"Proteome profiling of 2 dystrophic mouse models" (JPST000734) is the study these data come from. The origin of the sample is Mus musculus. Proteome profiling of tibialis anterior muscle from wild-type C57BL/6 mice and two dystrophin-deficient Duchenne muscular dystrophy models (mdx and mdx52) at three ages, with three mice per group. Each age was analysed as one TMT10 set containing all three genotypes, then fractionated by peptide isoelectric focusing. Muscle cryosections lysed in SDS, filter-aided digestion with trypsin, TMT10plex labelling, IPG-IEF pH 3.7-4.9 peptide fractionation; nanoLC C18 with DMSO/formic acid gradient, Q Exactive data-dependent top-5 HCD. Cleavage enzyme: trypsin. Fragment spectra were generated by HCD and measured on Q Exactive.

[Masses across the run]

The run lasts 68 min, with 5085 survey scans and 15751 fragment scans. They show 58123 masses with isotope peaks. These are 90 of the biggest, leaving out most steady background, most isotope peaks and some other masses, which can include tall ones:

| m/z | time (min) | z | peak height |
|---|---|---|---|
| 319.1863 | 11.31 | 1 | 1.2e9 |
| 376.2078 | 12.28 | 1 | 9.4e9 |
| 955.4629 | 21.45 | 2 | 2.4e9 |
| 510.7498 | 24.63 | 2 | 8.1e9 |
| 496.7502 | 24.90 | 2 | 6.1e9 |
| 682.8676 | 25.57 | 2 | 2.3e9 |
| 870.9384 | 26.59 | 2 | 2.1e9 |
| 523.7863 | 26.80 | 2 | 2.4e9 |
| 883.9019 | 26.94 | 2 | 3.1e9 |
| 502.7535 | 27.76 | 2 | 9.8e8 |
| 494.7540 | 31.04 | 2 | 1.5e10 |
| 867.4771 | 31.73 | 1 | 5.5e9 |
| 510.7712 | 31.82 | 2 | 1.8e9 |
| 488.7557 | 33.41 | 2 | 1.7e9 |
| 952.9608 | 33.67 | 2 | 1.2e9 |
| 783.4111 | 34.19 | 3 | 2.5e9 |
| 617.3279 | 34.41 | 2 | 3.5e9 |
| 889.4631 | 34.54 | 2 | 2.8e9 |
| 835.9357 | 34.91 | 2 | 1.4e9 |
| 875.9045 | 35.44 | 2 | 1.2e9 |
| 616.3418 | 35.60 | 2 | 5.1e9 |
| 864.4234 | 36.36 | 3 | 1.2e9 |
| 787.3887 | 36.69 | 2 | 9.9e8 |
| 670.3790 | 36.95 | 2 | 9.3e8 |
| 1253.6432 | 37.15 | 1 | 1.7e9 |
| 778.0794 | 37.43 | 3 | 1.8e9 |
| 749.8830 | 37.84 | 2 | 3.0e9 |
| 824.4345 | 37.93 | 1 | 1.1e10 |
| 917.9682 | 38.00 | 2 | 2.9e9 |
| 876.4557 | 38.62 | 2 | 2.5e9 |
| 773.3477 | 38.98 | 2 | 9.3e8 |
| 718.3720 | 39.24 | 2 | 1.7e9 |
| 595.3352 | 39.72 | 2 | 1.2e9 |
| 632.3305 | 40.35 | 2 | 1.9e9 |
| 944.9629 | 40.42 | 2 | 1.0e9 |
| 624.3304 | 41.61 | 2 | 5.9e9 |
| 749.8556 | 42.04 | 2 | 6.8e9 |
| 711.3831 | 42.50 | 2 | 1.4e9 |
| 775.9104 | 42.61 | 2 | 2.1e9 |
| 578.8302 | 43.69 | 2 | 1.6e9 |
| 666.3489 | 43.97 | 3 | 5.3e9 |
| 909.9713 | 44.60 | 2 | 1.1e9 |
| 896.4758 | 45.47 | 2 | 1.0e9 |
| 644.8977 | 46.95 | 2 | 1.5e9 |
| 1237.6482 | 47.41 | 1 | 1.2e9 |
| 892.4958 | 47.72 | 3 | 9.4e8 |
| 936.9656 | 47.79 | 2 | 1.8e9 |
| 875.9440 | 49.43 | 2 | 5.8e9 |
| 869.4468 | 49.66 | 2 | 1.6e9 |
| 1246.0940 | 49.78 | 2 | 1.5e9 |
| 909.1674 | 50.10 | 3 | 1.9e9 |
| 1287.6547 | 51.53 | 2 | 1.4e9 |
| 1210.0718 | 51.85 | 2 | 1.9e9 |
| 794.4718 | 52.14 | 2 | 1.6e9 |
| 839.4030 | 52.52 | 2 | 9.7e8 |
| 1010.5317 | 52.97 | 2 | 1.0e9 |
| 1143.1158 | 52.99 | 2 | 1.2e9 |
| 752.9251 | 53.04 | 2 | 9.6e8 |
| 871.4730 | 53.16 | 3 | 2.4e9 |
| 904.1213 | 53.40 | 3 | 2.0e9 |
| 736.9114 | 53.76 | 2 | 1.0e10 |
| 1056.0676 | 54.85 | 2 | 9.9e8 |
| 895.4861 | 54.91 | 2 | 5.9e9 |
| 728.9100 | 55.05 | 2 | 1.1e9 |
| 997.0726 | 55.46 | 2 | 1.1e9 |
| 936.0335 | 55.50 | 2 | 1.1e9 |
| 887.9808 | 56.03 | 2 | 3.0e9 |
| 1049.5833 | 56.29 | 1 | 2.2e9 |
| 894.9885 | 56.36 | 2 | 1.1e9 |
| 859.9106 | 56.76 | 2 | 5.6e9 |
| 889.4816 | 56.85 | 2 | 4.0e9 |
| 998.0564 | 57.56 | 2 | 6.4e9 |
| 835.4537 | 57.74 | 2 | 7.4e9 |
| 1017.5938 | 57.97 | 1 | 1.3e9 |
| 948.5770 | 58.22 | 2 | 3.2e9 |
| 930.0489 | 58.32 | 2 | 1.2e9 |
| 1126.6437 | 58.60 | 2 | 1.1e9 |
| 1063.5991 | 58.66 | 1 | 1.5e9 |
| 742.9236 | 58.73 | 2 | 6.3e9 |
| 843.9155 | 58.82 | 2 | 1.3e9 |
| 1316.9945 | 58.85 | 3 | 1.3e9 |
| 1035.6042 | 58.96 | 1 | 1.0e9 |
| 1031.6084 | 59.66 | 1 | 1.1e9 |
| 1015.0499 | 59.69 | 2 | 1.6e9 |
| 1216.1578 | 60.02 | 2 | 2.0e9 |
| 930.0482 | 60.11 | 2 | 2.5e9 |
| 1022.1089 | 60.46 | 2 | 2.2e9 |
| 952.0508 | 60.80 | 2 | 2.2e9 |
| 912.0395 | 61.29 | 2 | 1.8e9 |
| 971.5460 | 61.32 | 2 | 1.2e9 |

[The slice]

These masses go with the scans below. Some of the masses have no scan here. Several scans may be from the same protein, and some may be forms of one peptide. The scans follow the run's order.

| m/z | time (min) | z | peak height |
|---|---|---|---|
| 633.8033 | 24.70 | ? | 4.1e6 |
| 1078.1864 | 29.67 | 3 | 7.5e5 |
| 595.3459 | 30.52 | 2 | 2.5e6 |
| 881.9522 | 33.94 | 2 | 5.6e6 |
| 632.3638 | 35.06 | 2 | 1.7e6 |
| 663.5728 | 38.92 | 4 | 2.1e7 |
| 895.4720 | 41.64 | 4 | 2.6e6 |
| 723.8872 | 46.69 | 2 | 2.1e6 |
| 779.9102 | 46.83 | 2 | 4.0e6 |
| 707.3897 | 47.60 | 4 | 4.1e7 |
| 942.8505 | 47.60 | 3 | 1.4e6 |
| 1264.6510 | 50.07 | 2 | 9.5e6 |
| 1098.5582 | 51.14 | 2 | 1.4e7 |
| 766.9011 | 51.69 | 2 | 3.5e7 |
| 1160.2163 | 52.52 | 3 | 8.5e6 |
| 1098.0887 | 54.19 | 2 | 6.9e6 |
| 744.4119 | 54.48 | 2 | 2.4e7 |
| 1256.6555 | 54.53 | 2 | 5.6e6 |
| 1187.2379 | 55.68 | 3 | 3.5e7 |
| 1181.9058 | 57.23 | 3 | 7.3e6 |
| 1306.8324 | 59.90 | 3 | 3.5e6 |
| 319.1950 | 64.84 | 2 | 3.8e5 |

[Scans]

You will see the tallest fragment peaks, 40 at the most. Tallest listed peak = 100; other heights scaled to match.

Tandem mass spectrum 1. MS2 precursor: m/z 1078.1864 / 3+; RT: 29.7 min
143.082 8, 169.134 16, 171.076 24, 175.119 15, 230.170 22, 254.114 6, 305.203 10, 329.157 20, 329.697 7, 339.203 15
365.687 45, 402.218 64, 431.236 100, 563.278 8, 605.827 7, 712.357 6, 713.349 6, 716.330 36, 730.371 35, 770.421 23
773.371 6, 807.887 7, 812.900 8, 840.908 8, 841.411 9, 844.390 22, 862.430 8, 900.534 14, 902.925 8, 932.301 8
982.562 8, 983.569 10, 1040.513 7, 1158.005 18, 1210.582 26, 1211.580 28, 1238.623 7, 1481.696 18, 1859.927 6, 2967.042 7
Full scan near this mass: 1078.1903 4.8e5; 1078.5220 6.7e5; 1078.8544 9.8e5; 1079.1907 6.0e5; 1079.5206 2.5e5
Rank 1: (+229.16)-GDRGDP(+15.99)GPAGLP(+15.99)GSQGAP(+15.99)GTP(+15.99)GPVGAP(+15.99)GDAGQR, probability 35%; else another sequence or form, probability 65%
What each peak is:
431.24  y4
402.22  b2
365.69  b5²⁺
716.33  y7
730.37  b5
1211.58  y13 isotope
1210.58  y13
171.08  internal P(+15.99)G
844.39  y9
230.17  tag ion
329.16  internal DRG
1481.70  y16
339.20  internal PAGL
175.12  y1
841.41  b16²⁺ isotope
840.91  b16²⁺
563.28  b10²⁺
143.08  internal P(+15.99)G-CO
1238.62  b11
1040.51  y11
712.36  b5-H2O

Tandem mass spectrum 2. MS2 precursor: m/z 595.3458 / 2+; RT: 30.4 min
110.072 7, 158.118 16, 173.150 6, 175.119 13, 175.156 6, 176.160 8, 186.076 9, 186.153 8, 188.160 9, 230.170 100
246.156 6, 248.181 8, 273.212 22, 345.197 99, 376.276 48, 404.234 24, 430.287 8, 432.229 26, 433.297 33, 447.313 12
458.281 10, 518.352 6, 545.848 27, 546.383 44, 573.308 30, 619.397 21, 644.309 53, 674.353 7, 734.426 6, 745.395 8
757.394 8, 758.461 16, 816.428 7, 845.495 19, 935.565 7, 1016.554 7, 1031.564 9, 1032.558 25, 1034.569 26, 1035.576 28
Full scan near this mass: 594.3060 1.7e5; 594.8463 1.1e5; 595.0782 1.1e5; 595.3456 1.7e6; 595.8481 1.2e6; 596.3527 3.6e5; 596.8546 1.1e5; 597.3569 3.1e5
Rank 1: (+229.16)-DSPDIGK(+229.16), probability 98%
What each peak is:
230.17  tag ion
345.20  b1
644.31  b4
376.28  y1
546.38  y3
433.30  y2
432.23  b2
404.23  a2
845.50  y6
758.46  y5
757.39  b5

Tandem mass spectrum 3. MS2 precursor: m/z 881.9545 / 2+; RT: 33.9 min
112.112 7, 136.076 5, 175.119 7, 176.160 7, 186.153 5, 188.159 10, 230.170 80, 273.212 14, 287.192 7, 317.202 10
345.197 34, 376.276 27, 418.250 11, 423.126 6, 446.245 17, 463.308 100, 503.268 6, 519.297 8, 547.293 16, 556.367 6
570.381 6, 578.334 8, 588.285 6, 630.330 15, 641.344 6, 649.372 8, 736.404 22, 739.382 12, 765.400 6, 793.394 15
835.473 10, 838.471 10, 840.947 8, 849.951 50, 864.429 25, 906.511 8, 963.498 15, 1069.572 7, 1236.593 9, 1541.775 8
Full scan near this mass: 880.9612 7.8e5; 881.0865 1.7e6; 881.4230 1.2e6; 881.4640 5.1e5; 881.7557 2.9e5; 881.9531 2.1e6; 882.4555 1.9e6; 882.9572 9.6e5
Rank 1: (+229.16)-DTTM(+15.99)YAVSADSK(+229.16), probability 99%
What each peak is:
463.31  y2
230.17  tag ion
849.95  p-CH4SO²⁺
345.20  b1
376.28  y1
864.43  b6-CH4SO
736.40  y5
446.25  b2
547.29  b3
630.33  b4-CH4SO
793.39  b5-CH4SO
963.50  b7-CH4SO
418.25  a2
835.47  y6
317.20  a1
1236.59  b10-CH4SO
649.37  y4
519.30  a3
578.33  y3
906.51  y7
1069.57  y8
136.08  immonium Y

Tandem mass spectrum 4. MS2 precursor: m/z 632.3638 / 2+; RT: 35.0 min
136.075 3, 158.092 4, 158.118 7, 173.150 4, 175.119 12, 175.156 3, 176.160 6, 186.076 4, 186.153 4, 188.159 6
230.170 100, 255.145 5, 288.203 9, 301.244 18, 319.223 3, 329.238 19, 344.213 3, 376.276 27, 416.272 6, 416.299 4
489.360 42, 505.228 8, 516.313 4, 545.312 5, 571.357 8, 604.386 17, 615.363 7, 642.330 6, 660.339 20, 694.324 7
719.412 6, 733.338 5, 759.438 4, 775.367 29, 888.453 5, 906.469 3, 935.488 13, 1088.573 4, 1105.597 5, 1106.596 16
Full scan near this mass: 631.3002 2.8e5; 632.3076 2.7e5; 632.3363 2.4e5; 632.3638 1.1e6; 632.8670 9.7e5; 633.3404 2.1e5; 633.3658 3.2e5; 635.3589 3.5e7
Rank 1: (+229.16)-VSEDDLK(+229.16), probability 99%
What each peak is:
230.17  tag ion
489.36  y2
775.37  b5
376.28  y1
660.34  b4
329.24  b1
301.24  a1
604.39  y3
935.49  y6
642.33  b4-H2O
719.41  y4
416.27  b2
545.31  b3
888.45  b6

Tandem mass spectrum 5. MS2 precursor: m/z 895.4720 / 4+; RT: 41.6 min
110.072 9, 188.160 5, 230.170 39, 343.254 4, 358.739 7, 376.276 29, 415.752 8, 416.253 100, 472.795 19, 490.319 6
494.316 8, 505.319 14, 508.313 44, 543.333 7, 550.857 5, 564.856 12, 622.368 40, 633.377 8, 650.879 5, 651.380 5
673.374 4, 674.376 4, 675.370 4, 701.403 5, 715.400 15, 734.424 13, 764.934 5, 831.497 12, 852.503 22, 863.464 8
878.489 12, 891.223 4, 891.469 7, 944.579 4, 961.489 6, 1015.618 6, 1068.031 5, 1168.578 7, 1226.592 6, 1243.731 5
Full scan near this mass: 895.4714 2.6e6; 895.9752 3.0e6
Rank 1: (+229.16)-K(+229.16)EDIAIN(+0.98)GEVEGK(+229.16)EEEEQETQEK(+229.16), probability 99%
What each peak is:
416.25  b3²⁺
508.31  b5²⁺
622.37  b7²⁺
230.17  tag ion
376.28  y1
472.80  b4²⁺
715.40  b9²⁺
505.32  y2
734.42  y4
564.86  b6²⁺
831.50  b3
633.38  y3
863.46  y5
1168.58  y16²⁺
891.47  p-NH3⁴⁺ isotope
358.74  b2²⁺
961.49  y12²⁺
1015.62  b5
1243.73  b7
764.93  b10²⁺
651.38  b8²⁺ isotope
650.88  b8²⁺
891.22  p-NH3⁴⁺
944.58  b4
673.37  internal EGK(+229.16)E

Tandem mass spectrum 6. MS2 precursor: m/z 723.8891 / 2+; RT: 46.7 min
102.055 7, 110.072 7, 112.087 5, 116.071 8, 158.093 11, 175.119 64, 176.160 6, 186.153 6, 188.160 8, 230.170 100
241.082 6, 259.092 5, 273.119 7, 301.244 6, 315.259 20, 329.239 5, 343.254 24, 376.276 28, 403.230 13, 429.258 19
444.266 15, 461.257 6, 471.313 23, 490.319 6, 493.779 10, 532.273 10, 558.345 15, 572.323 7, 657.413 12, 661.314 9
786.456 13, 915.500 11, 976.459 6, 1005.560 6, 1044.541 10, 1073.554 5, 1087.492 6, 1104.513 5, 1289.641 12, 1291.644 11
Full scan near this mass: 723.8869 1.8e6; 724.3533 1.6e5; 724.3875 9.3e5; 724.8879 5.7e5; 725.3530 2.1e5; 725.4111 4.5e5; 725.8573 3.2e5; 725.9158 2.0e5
Rank 1: (+229.16)-IQSVEEELDR, probability 75%; else another sequence or form, probability 25%
What each peak is:
230.17  tag ion
175.12  y1
343.25  b1
471.31  b2
315.26  a1
558.35  b3
403.23  y3
786.46  b5
657.41  b4
915.50  b6
158.09  y1-NH3
1044.54  b7
532.27  y4
661.31  y5
273.12  y2-NH3
102.06  immonium E
241.08  internal EE-H2O
976.46  y8
1087.49  y9-NH3
1104.51  y9
259.09  internal EE
112.09  immonium R-NH3

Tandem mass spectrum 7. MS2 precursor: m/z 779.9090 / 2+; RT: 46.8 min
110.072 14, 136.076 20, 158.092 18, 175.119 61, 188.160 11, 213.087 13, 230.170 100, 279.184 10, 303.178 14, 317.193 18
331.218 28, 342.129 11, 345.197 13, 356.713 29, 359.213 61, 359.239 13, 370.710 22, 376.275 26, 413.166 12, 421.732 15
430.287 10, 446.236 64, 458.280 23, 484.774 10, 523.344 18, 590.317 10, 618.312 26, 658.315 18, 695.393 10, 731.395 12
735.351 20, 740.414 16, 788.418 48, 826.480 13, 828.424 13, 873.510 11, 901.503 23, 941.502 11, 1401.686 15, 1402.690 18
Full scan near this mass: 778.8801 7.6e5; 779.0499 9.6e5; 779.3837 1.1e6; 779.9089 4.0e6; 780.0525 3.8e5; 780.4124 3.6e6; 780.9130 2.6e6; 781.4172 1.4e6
Rank 1: (+229.16)-EVC(+57.02)LGIPDEAAR, probability 99%
What each peak is:
230.17  tag ion
446.24  y4
175.12  y1
359.21  b1
788.42  b5
331.22  a1
618.31  b3
901.50  b6
458.28  b2
658.32  y6
158.09  y1-NH3
317.19  y3
828.42  y8
213.09  internal PD
731.40  b4
413.17  internal PDEA
342.13  internal PDE
873.51  a6
941.50  y9
430.29  a2
590.32  a3

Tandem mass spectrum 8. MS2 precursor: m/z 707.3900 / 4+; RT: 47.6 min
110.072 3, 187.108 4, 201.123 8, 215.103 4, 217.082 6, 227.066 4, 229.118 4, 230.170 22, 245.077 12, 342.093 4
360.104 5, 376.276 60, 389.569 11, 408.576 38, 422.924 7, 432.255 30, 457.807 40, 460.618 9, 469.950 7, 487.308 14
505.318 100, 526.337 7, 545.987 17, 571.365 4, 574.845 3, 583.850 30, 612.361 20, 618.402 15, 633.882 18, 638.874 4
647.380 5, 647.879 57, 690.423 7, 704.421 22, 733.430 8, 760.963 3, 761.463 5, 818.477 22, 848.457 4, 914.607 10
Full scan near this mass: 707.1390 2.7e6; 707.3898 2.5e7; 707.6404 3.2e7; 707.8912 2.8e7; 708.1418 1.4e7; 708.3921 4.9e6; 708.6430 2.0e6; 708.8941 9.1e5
Rank 1: (+229.16)-VK(+229.16)LDHDGAILDVDEDDIEK(+229.16), probability 99%
What each peak is:
505.32  y2
376.28  y1
647.88  b8²⁺
457.81  b4²⁺
408.58  b7³⁺
432.26  b8³⁺
583.85  b6²⁺
704.42  b9²⁺
230.17  tag ion
818.48  b11²⁺
612.36  b7²⁺
545.99  b11³⁺
618.40  y3
487.31  y2-H2O
245.08  internal DE
389.57  b6³⁺
914.61  b4
733.43  y4
201.12  internal LD-CO
526.34  b5²⁺
469.95  b9³⁺
217.08  internal DE-CO
360.10  internal DED
761.46  b10²⁺ isotope
187.11  internal DV-CO
848.46  y5
215.10  internal DV
342.09  internal DED-H2O
229.12  internal LD
638.87  b8-H2O²⁺
227.07  internal DE-H2O
760.96  b10²⁺
110.07  immonium H
574.85  b6-H2O²⁺

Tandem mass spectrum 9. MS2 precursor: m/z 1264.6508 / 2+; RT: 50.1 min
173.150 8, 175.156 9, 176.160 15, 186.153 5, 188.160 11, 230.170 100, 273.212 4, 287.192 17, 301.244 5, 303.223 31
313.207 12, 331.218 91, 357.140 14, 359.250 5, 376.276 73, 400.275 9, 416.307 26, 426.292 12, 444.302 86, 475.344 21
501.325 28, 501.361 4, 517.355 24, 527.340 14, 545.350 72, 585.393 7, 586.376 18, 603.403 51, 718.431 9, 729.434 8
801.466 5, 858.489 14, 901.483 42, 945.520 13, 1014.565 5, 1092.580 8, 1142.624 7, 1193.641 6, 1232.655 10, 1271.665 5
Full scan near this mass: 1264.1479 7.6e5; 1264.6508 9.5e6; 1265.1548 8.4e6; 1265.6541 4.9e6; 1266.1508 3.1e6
Rank 1: (+229.16)-TLTPSGDLQETFSGM(+15.99)DQVK(+229.16), probability 99%
What each peak is:
230.17  tag ion
331.22  b1
444.30  b2
376.28  y1
545.35  b3
603.40  y3
901.48  b7
303.22  a1
416.31  a2
517.36  a3
475.34  y2
586.38  y3-NH3
527.34  b3-H2O
858.49  y6-CH4SO
357.14  internal PSGD
945.52  y7-CH4SO
426.29  b2-H2O
1232.66  p-CH4SO²⁺
718.43  y4
729.43  b5
585.39  y3-H2O
1142.62  b9
1193.64  y9-CH4SO
1271.67  b10
801.47  y5-CH4SO
1014.57  b8
359.25  y1-NH3

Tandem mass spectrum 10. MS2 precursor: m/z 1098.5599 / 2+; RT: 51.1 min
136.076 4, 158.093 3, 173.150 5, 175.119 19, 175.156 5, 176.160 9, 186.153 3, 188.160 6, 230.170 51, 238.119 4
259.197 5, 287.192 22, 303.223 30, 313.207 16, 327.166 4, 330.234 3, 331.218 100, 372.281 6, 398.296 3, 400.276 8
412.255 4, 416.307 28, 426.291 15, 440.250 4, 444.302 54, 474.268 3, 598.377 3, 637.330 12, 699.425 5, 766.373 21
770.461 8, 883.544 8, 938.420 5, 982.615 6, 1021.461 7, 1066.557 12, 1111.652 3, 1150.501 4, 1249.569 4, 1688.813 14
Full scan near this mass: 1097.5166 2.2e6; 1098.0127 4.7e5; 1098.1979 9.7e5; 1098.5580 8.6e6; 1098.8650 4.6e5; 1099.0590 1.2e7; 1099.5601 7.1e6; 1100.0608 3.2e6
Rank 1: (+229.16)-TIPGTALVEM(+15.99)GDEYAVER, probability 99%
What each peak is:
331.22  b1
444.30  b2
230.17  tag ion
303.22  a1
416.31  a2
766.37  y6
175.12  y1
426.29  b2-H2O
1688.81  y16-CH4SO
1066.56  p-CH4SO²⁺
637.33  y5
883.54  b7
770.46  b6
1021.46  y9-CH4SO
982.62  b8
699.43  b5
938.42  y8
440.25  internal PGTAL
1249.57  y11-CH4SO
327.17  internal PGTA
136.08  immonium Y
1150.50  y10-CH4SO
1111.65  b9
598.38  b4
158.09  y1-NH3
474.27  y4

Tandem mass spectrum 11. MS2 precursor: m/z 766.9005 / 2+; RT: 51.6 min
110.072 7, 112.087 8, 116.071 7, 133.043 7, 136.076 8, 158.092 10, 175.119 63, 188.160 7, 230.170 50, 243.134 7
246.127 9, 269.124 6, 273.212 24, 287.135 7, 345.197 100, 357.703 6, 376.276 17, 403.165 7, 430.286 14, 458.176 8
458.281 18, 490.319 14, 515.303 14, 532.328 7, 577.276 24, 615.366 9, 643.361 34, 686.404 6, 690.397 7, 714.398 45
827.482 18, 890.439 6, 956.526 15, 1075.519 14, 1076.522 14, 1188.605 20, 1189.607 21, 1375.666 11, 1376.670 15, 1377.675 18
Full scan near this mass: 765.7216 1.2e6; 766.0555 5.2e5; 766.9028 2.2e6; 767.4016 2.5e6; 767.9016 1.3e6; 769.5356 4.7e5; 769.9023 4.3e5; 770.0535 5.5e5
Rank 1: (+229.16)-DIGQAIEC(+57.02)LER, probability 99%
What each peak is:
345.20  b1
175.12  y1
230.17  tag ion
714.40  b5
643.36  b4
577.28  y4
1189.61  y10 isotope
1188.61  y10
458.28  b2
827.48  b6
956.53  b7
1076.52  y9 isotope
515.30  b3
430.29  a2
1075.52  y9
158.09  y1-NH3
615.37  a4
112.09  immonium R-NH3
133.04  immonium C(cam)
403.17  internal IEC(+57.02)
243.13  internal IE
287.14  y2-NH3
686.40  a5
890.44  y7

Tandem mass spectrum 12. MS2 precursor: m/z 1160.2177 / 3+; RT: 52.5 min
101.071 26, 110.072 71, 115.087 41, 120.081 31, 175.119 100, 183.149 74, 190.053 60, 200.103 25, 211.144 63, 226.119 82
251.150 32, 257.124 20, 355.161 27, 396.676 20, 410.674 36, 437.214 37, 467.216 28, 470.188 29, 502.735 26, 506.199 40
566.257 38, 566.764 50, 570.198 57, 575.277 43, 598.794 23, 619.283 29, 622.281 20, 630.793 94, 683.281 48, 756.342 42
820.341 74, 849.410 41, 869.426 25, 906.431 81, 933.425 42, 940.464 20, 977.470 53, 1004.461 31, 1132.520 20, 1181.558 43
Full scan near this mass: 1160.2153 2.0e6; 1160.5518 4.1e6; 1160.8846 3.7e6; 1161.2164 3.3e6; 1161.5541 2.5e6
Rank 1: (+42.01)-M(+15.99)DQHLHIAQQPLLSGTPQEDGFAGPSVEFDR, probability 99%
What each peak is:
175.12  y1
630.79  b10²⁺
226.12  internal QP
906.43  y8
183.15  internal PL-CO
820.34  b6
110.07  immonium H
211.14  internal PL
190.05  b1
570.20  b4
977.47  y9
566.76  b9²⁺
683.28  b5
1181.56  y11
756.34  b6-CH4SO
933.43  b7
849.41  y7
506.20  b4-CH4SO
566.26  y4
437.21  y3
410.67  b6²⁺
251.15  internal HL
120.08  immonium F
1004.46  b8
470.19  internal PQED
619.28  b5-CH4SO
467.22  b7²⁺
355.16  internal PQE
502.74  b8²⁺
101.07  immonium Q
200.10  internal AQ
869.43  b7-CH4SO
622.28  b10-NH3²⁺
1132.52  b9
940.46  b8-CH4SO
257.12  internal QQ

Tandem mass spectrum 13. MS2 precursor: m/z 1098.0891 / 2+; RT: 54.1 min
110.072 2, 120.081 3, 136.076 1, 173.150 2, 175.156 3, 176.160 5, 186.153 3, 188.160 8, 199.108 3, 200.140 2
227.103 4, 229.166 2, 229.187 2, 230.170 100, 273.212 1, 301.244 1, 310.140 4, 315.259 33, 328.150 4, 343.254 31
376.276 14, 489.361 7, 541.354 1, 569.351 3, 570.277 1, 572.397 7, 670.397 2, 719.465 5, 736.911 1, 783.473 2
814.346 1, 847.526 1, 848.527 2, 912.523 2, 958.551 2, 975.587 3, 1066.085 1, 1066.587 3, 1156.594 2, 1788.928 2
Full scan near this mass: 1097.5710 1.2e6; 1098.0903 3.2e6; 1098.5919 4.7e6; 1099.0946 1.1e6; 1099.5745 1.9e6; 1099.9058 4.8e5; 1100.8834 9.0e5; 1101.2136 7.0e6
Rank 1: (+229.16)-IPETLEEDQQFM(+15.99)LK(+229.16), probability 99%
What each peak is:
230.17  tag ion
315.26  a1
343.25  b1
376.28  y1
489.36  y2
572.40  y3-CH4SO
719.47  y4-CH4SO
328.15  internal PET
310.14  internal PET-H2O
975.59  y6-CH4SO
569.35  b3
120.08  immonium F
1066.59  p-CH4SO²⁺ isotope
1156.59  b8
1788.93  y13-CH4SO
912.52  b6
670.40  b4
848.53  y5-CH4SO isotope
847.53  y5-CH4SO
570.28  internal PETLE
1066.09  p-CH4SO²⁺
541.35  a3

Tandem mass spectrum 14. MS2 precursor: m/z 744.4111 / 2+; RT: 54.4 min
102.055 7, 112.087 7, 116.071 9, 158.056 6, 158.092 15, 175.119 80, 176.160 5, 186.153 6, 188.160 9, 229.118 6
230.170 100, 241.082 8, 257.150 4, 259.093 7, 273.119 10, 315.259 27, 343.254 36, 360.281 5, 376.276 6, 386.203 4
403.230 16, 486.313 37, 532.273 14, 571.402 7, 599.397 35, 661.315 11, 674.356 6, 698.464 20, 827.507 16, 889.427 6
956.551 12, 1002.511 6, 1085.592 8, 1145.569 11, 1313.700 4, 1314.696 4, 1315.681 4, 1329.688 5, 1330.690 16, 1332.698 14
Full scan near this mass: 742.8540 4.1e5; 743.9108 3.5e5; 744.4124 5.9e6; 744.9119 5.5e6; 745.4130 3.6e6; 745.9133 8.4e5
Rank 1: (+229.16)-IQ(+0.98)LLEEELDR, probability 95%
What each peak is:
230.17  tag ion
175.12  y1
343.25  b1
315.26  a1
698.46  b4
403.23  y3
827.51  b5
158.09  y1-NH3
532.27  y4
956.55  b6
661.32  y5
1145.57  y9
273.12  y2-NH3
241.08  internal EE-H2O
1085.59  b7
102.06  immonium E
112.09  immonium R-NH3
259.09  internal EE
229.12  internal LD
1314.70  b9 isotope
386.20  y3-NH3
1313.70  b9

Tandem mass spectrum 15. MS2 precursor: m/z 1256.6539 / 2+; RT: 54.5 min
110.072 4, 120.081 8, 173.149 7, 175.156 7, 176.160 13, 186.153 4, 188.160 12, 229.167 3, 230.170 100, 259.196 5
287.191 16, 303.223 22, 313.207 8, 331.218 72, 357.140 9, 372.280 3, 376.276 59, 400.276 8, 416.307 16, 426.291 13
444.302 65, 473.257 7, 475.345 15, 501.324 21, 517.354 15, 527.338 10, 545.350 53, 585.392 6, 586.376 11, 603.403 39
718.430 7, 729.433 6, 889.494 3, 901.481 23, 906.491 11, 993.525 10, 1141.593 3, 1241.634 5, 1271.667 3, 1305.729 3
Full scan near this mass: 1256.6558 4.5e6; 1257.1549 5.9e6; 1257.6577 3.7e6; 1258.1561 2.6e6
Compared with scan 9, the neutral mass is about 15.99 Da lighter. Recurring here: scan 9's b3, b5, b7, b10, y1, y2, y3 and y4.
Rank 1: (+229.16)-TLTPSGDLQETFSGMDQVK(+229.16), probability 99%
What each peak is:
230.17  tag ion
331.22  b1
444.30  b2
376.28  y1
545.35  b3
603.40  y3
901.48  b7
303.22  a1
416.31  a2
475.35  y2
517.35  a3
426.29  b2-H2O
586.38  y3-NH3
906.49  y6
993.53  y7
527.34  b3-H2O
357.14  internal PSGD
120.08  immonium F
718.43  y4
585.39  y3-H2O
729.43  b5
1241.63  y9
1271.67  b10

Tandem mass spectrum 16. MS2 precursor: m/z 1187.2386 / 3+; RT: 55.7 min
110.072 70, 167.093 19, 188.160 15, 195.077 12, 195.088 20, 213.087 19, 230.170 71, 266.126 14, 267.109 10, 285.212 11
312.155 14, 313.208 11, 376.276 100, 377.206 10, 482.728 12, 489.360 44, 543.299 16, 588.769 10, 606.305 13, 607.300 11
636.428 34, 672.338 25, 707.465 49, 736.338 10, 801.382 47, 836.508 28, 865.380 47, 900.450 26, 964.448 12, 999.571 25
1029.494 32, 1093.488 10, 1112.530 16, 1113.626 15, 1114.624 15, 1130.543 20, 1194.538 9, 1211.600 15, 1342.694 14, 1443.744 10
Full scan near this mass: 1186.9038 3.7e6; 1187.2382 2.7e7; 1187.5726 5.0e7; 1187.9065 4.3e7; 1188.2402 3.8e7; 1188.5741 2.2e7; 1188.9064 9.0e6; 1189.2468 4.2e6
Rank 1: (+229.16)-M(+15.99)TEEEVETVLAGHEDSNGC(+57.02)INYEAFLK(+229.16), probability 99%
What each peak is:
376.28  y1
230.17  tag ion
110.07  immonium H
707.47  y4
865.38  b5
801.38  b5-CH4SO
489.36  y2
636.43  y3
1029.49  b7-CH4SO
836.51  y5
900.45  b6-CH4SO
672.34  b4-CH4SO
999.57  y6
195.09  internal GH
1130.54  b8-CH4SO
167.09  internal GH-CO
543.30  b3-CH4SO
1342.69  b10-CH4SO
266.13  internal AGH
964.45  b6
607.30  b3
736.34  b4
1443.74  y10
1093.49  b7
267.11  internal HE
377.21  b1
1194.54  b8

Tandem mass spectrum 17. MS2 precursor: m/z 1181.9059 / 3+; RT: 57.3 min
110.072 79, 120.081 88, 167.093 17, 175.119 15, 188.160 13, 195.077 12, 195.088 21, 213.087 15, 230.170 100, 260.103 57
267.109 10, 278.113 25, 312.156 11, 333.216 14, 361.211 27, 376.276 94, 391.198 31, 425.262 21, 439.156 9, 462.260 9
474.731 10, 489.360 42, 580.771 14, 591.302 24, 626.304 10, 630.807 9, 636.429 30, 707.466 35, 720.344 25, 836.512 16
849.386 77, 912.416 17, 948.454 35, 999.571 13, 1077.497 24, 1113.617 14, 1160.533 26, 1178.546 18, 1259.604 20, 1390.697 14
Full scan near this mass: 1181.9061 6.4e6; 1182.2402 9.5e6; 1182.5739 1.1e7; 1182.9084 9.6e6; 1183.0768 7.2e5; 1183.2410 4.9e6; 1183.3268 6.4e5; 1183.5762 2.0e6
Relative to scan 16, the neutral mass is about 16.00 Da lighter. The peaks in common include scan 16's y1, y2, y3, y4, y5 and y6. Moved by the same mass: scan 16's b1 to 361.21, b3 to 591.30, b4 to 720.34, b5 to 849.39, b6 to 948.45.
Rank 1: (+229.16)-MTEEEVETVLAGHEDSNGC(+57.02)INYEAFLK(+229.16), probability 99%
What each peak is:
230.17  tag ion
376.28  y1
120.08  immonium F
110.07  immonium H
849.39  b5
489.36  y2
707.47  y4
948.45  b6
391.20  internal INY
636.43  y3
361.21  b1
1160.53  b8-H2O
720.34  b4
278.11  internal NY
591.30  b3
1077.50  b7
195.09  internal GH
1259.60  b9-H2O
1178.55  b8
167.09  internal GH-CO
836.51  y5
333.22  a1
1113.62  y7
1390.70  b10
999.57  y6
267.11  internal HE
462.26  b2
439.16  internal GHED

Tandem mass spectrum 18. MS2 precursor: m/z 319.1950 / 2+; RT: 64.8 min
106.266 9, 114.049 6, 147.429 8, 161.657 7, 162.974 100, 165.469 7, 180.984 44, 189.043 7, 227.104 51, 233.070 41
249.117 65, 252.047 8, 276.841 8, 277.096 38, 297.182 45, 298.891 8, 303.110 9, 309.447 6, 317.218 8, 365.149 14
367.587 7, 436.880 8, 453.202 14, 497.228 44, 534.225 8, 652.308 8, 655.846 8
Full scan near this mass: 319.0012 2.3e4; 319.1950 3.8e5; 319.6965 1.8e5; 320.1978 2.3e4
Rank 1: no peptide assigned

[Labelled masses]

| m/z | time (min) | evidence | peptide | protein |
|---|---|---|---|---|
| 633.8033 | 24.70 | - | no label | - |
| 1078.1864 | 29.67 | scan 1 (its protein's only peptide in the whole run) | (+229.16)-GDRGDP(+15.99)GPAGLP(+15.99)GSQGAP(+15.99)GTP(+15.99)GPVGAP(+15.99)GDAGQR (only a guess) | Col5a2, if the peptide is right (rests on one peptide) |
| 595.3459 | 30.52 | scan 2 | (+229.16)-DSPDIGK(+229.16) | Xirp2 |
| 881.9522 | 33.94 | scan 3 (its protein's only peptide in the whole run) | (+229.16)-DTTM(+15.99)YAVSADSK(+229.16) | Pmpca (rests on one peptide) |
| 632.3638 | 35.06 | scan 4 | (+229.16)-VSEDDLK(+229.16) | Mylk (or a close relative) |
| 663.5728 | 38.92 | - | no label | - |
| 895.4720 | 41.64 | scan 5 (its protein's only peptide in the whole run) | (+229.16)-K(+229.16)EDIAIN(+0.98)GEVEGK(+229.16)EEEEQETQEK(+229.16) | Nefm (rests on one peptide) |
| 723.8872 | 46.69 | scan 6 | (+229.16)-IQSVEEELDR (uncertain) | - |
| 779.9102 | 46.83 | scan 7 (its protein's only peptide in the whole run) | (+229.16)-EVC(+57.02)LGIPDEAAR | Nvl (rests on one peptide) |
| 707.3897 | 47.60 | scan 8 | (+229.16)-VK(+229.16)LDHDGAILDVDEDDIEK(+229.16) | Myo18a |
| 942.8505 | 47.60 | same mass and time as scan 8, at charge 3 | (+229.16)-VK(+229.16)LDHDGAILDVDEDDIEK(+229.16) | Myo18a |
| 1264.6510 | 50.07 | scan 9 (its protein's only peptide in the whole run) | (+229.16)-TLTPSGDLQETFSGM(+15.99)DQVK(+229.16) | Pitrm1 (rests on one peptide) |
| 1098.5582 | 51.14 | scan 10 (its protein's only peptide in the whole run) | (+229.16)-TIPGTALVEM(+15.99)GDEYAVER | Hnrnpll (rests on one peptide) |
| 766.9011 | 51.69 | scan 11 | (+229.16)-DIGQAIEC(+57.02)LER | Xirp2 |
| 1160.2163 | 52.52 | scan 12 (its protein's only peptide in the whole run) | (+42.01)-M(+15.99)DQHLHIAQQPLLSGTPQEDGFAGPSVEFDR | Mettl21c (rests on one peptide) |
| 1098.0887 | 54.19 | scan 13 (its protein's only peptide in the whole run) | (+229.16)-IPETLEEDQQFM(+15.99)LK(+229.16) | Sec63 (rests on one peptide) |
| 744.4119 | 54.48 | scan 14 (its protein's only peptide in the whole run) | (+229.16)-IQ(+0.98)LLEEELDR | Tpm4 (rests on one peptide) |
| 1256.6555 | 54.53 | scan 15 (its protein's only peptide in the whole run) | (+229.16)-TLTPSGDLQETFSGMDQVK(+229.16) | Pitrm1 (rests on one peptide) |
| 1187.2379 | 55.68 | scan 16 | (+229.16)-M(+15.99)TEEEVETVLAGHEDSNGC(+57.02)INYEAFLK(+229.16) | Myl6b |
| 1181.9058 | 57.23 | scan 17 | (+229.16)-MTEEEVETVLAGHEDSNGC(+57.02)INYEAFLK(+229.16) | Myl6b |
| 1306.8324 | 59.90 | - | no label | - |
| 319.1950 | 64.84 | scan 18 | no label | - |

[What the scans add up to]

- Scans 2 and 11: 2 peptides of Xin actin-binding repeat-containing protein 2 (Xirp2, Q4U4S6). These scans cover residues 661-667 and 1666-1676 of its 3784 residues.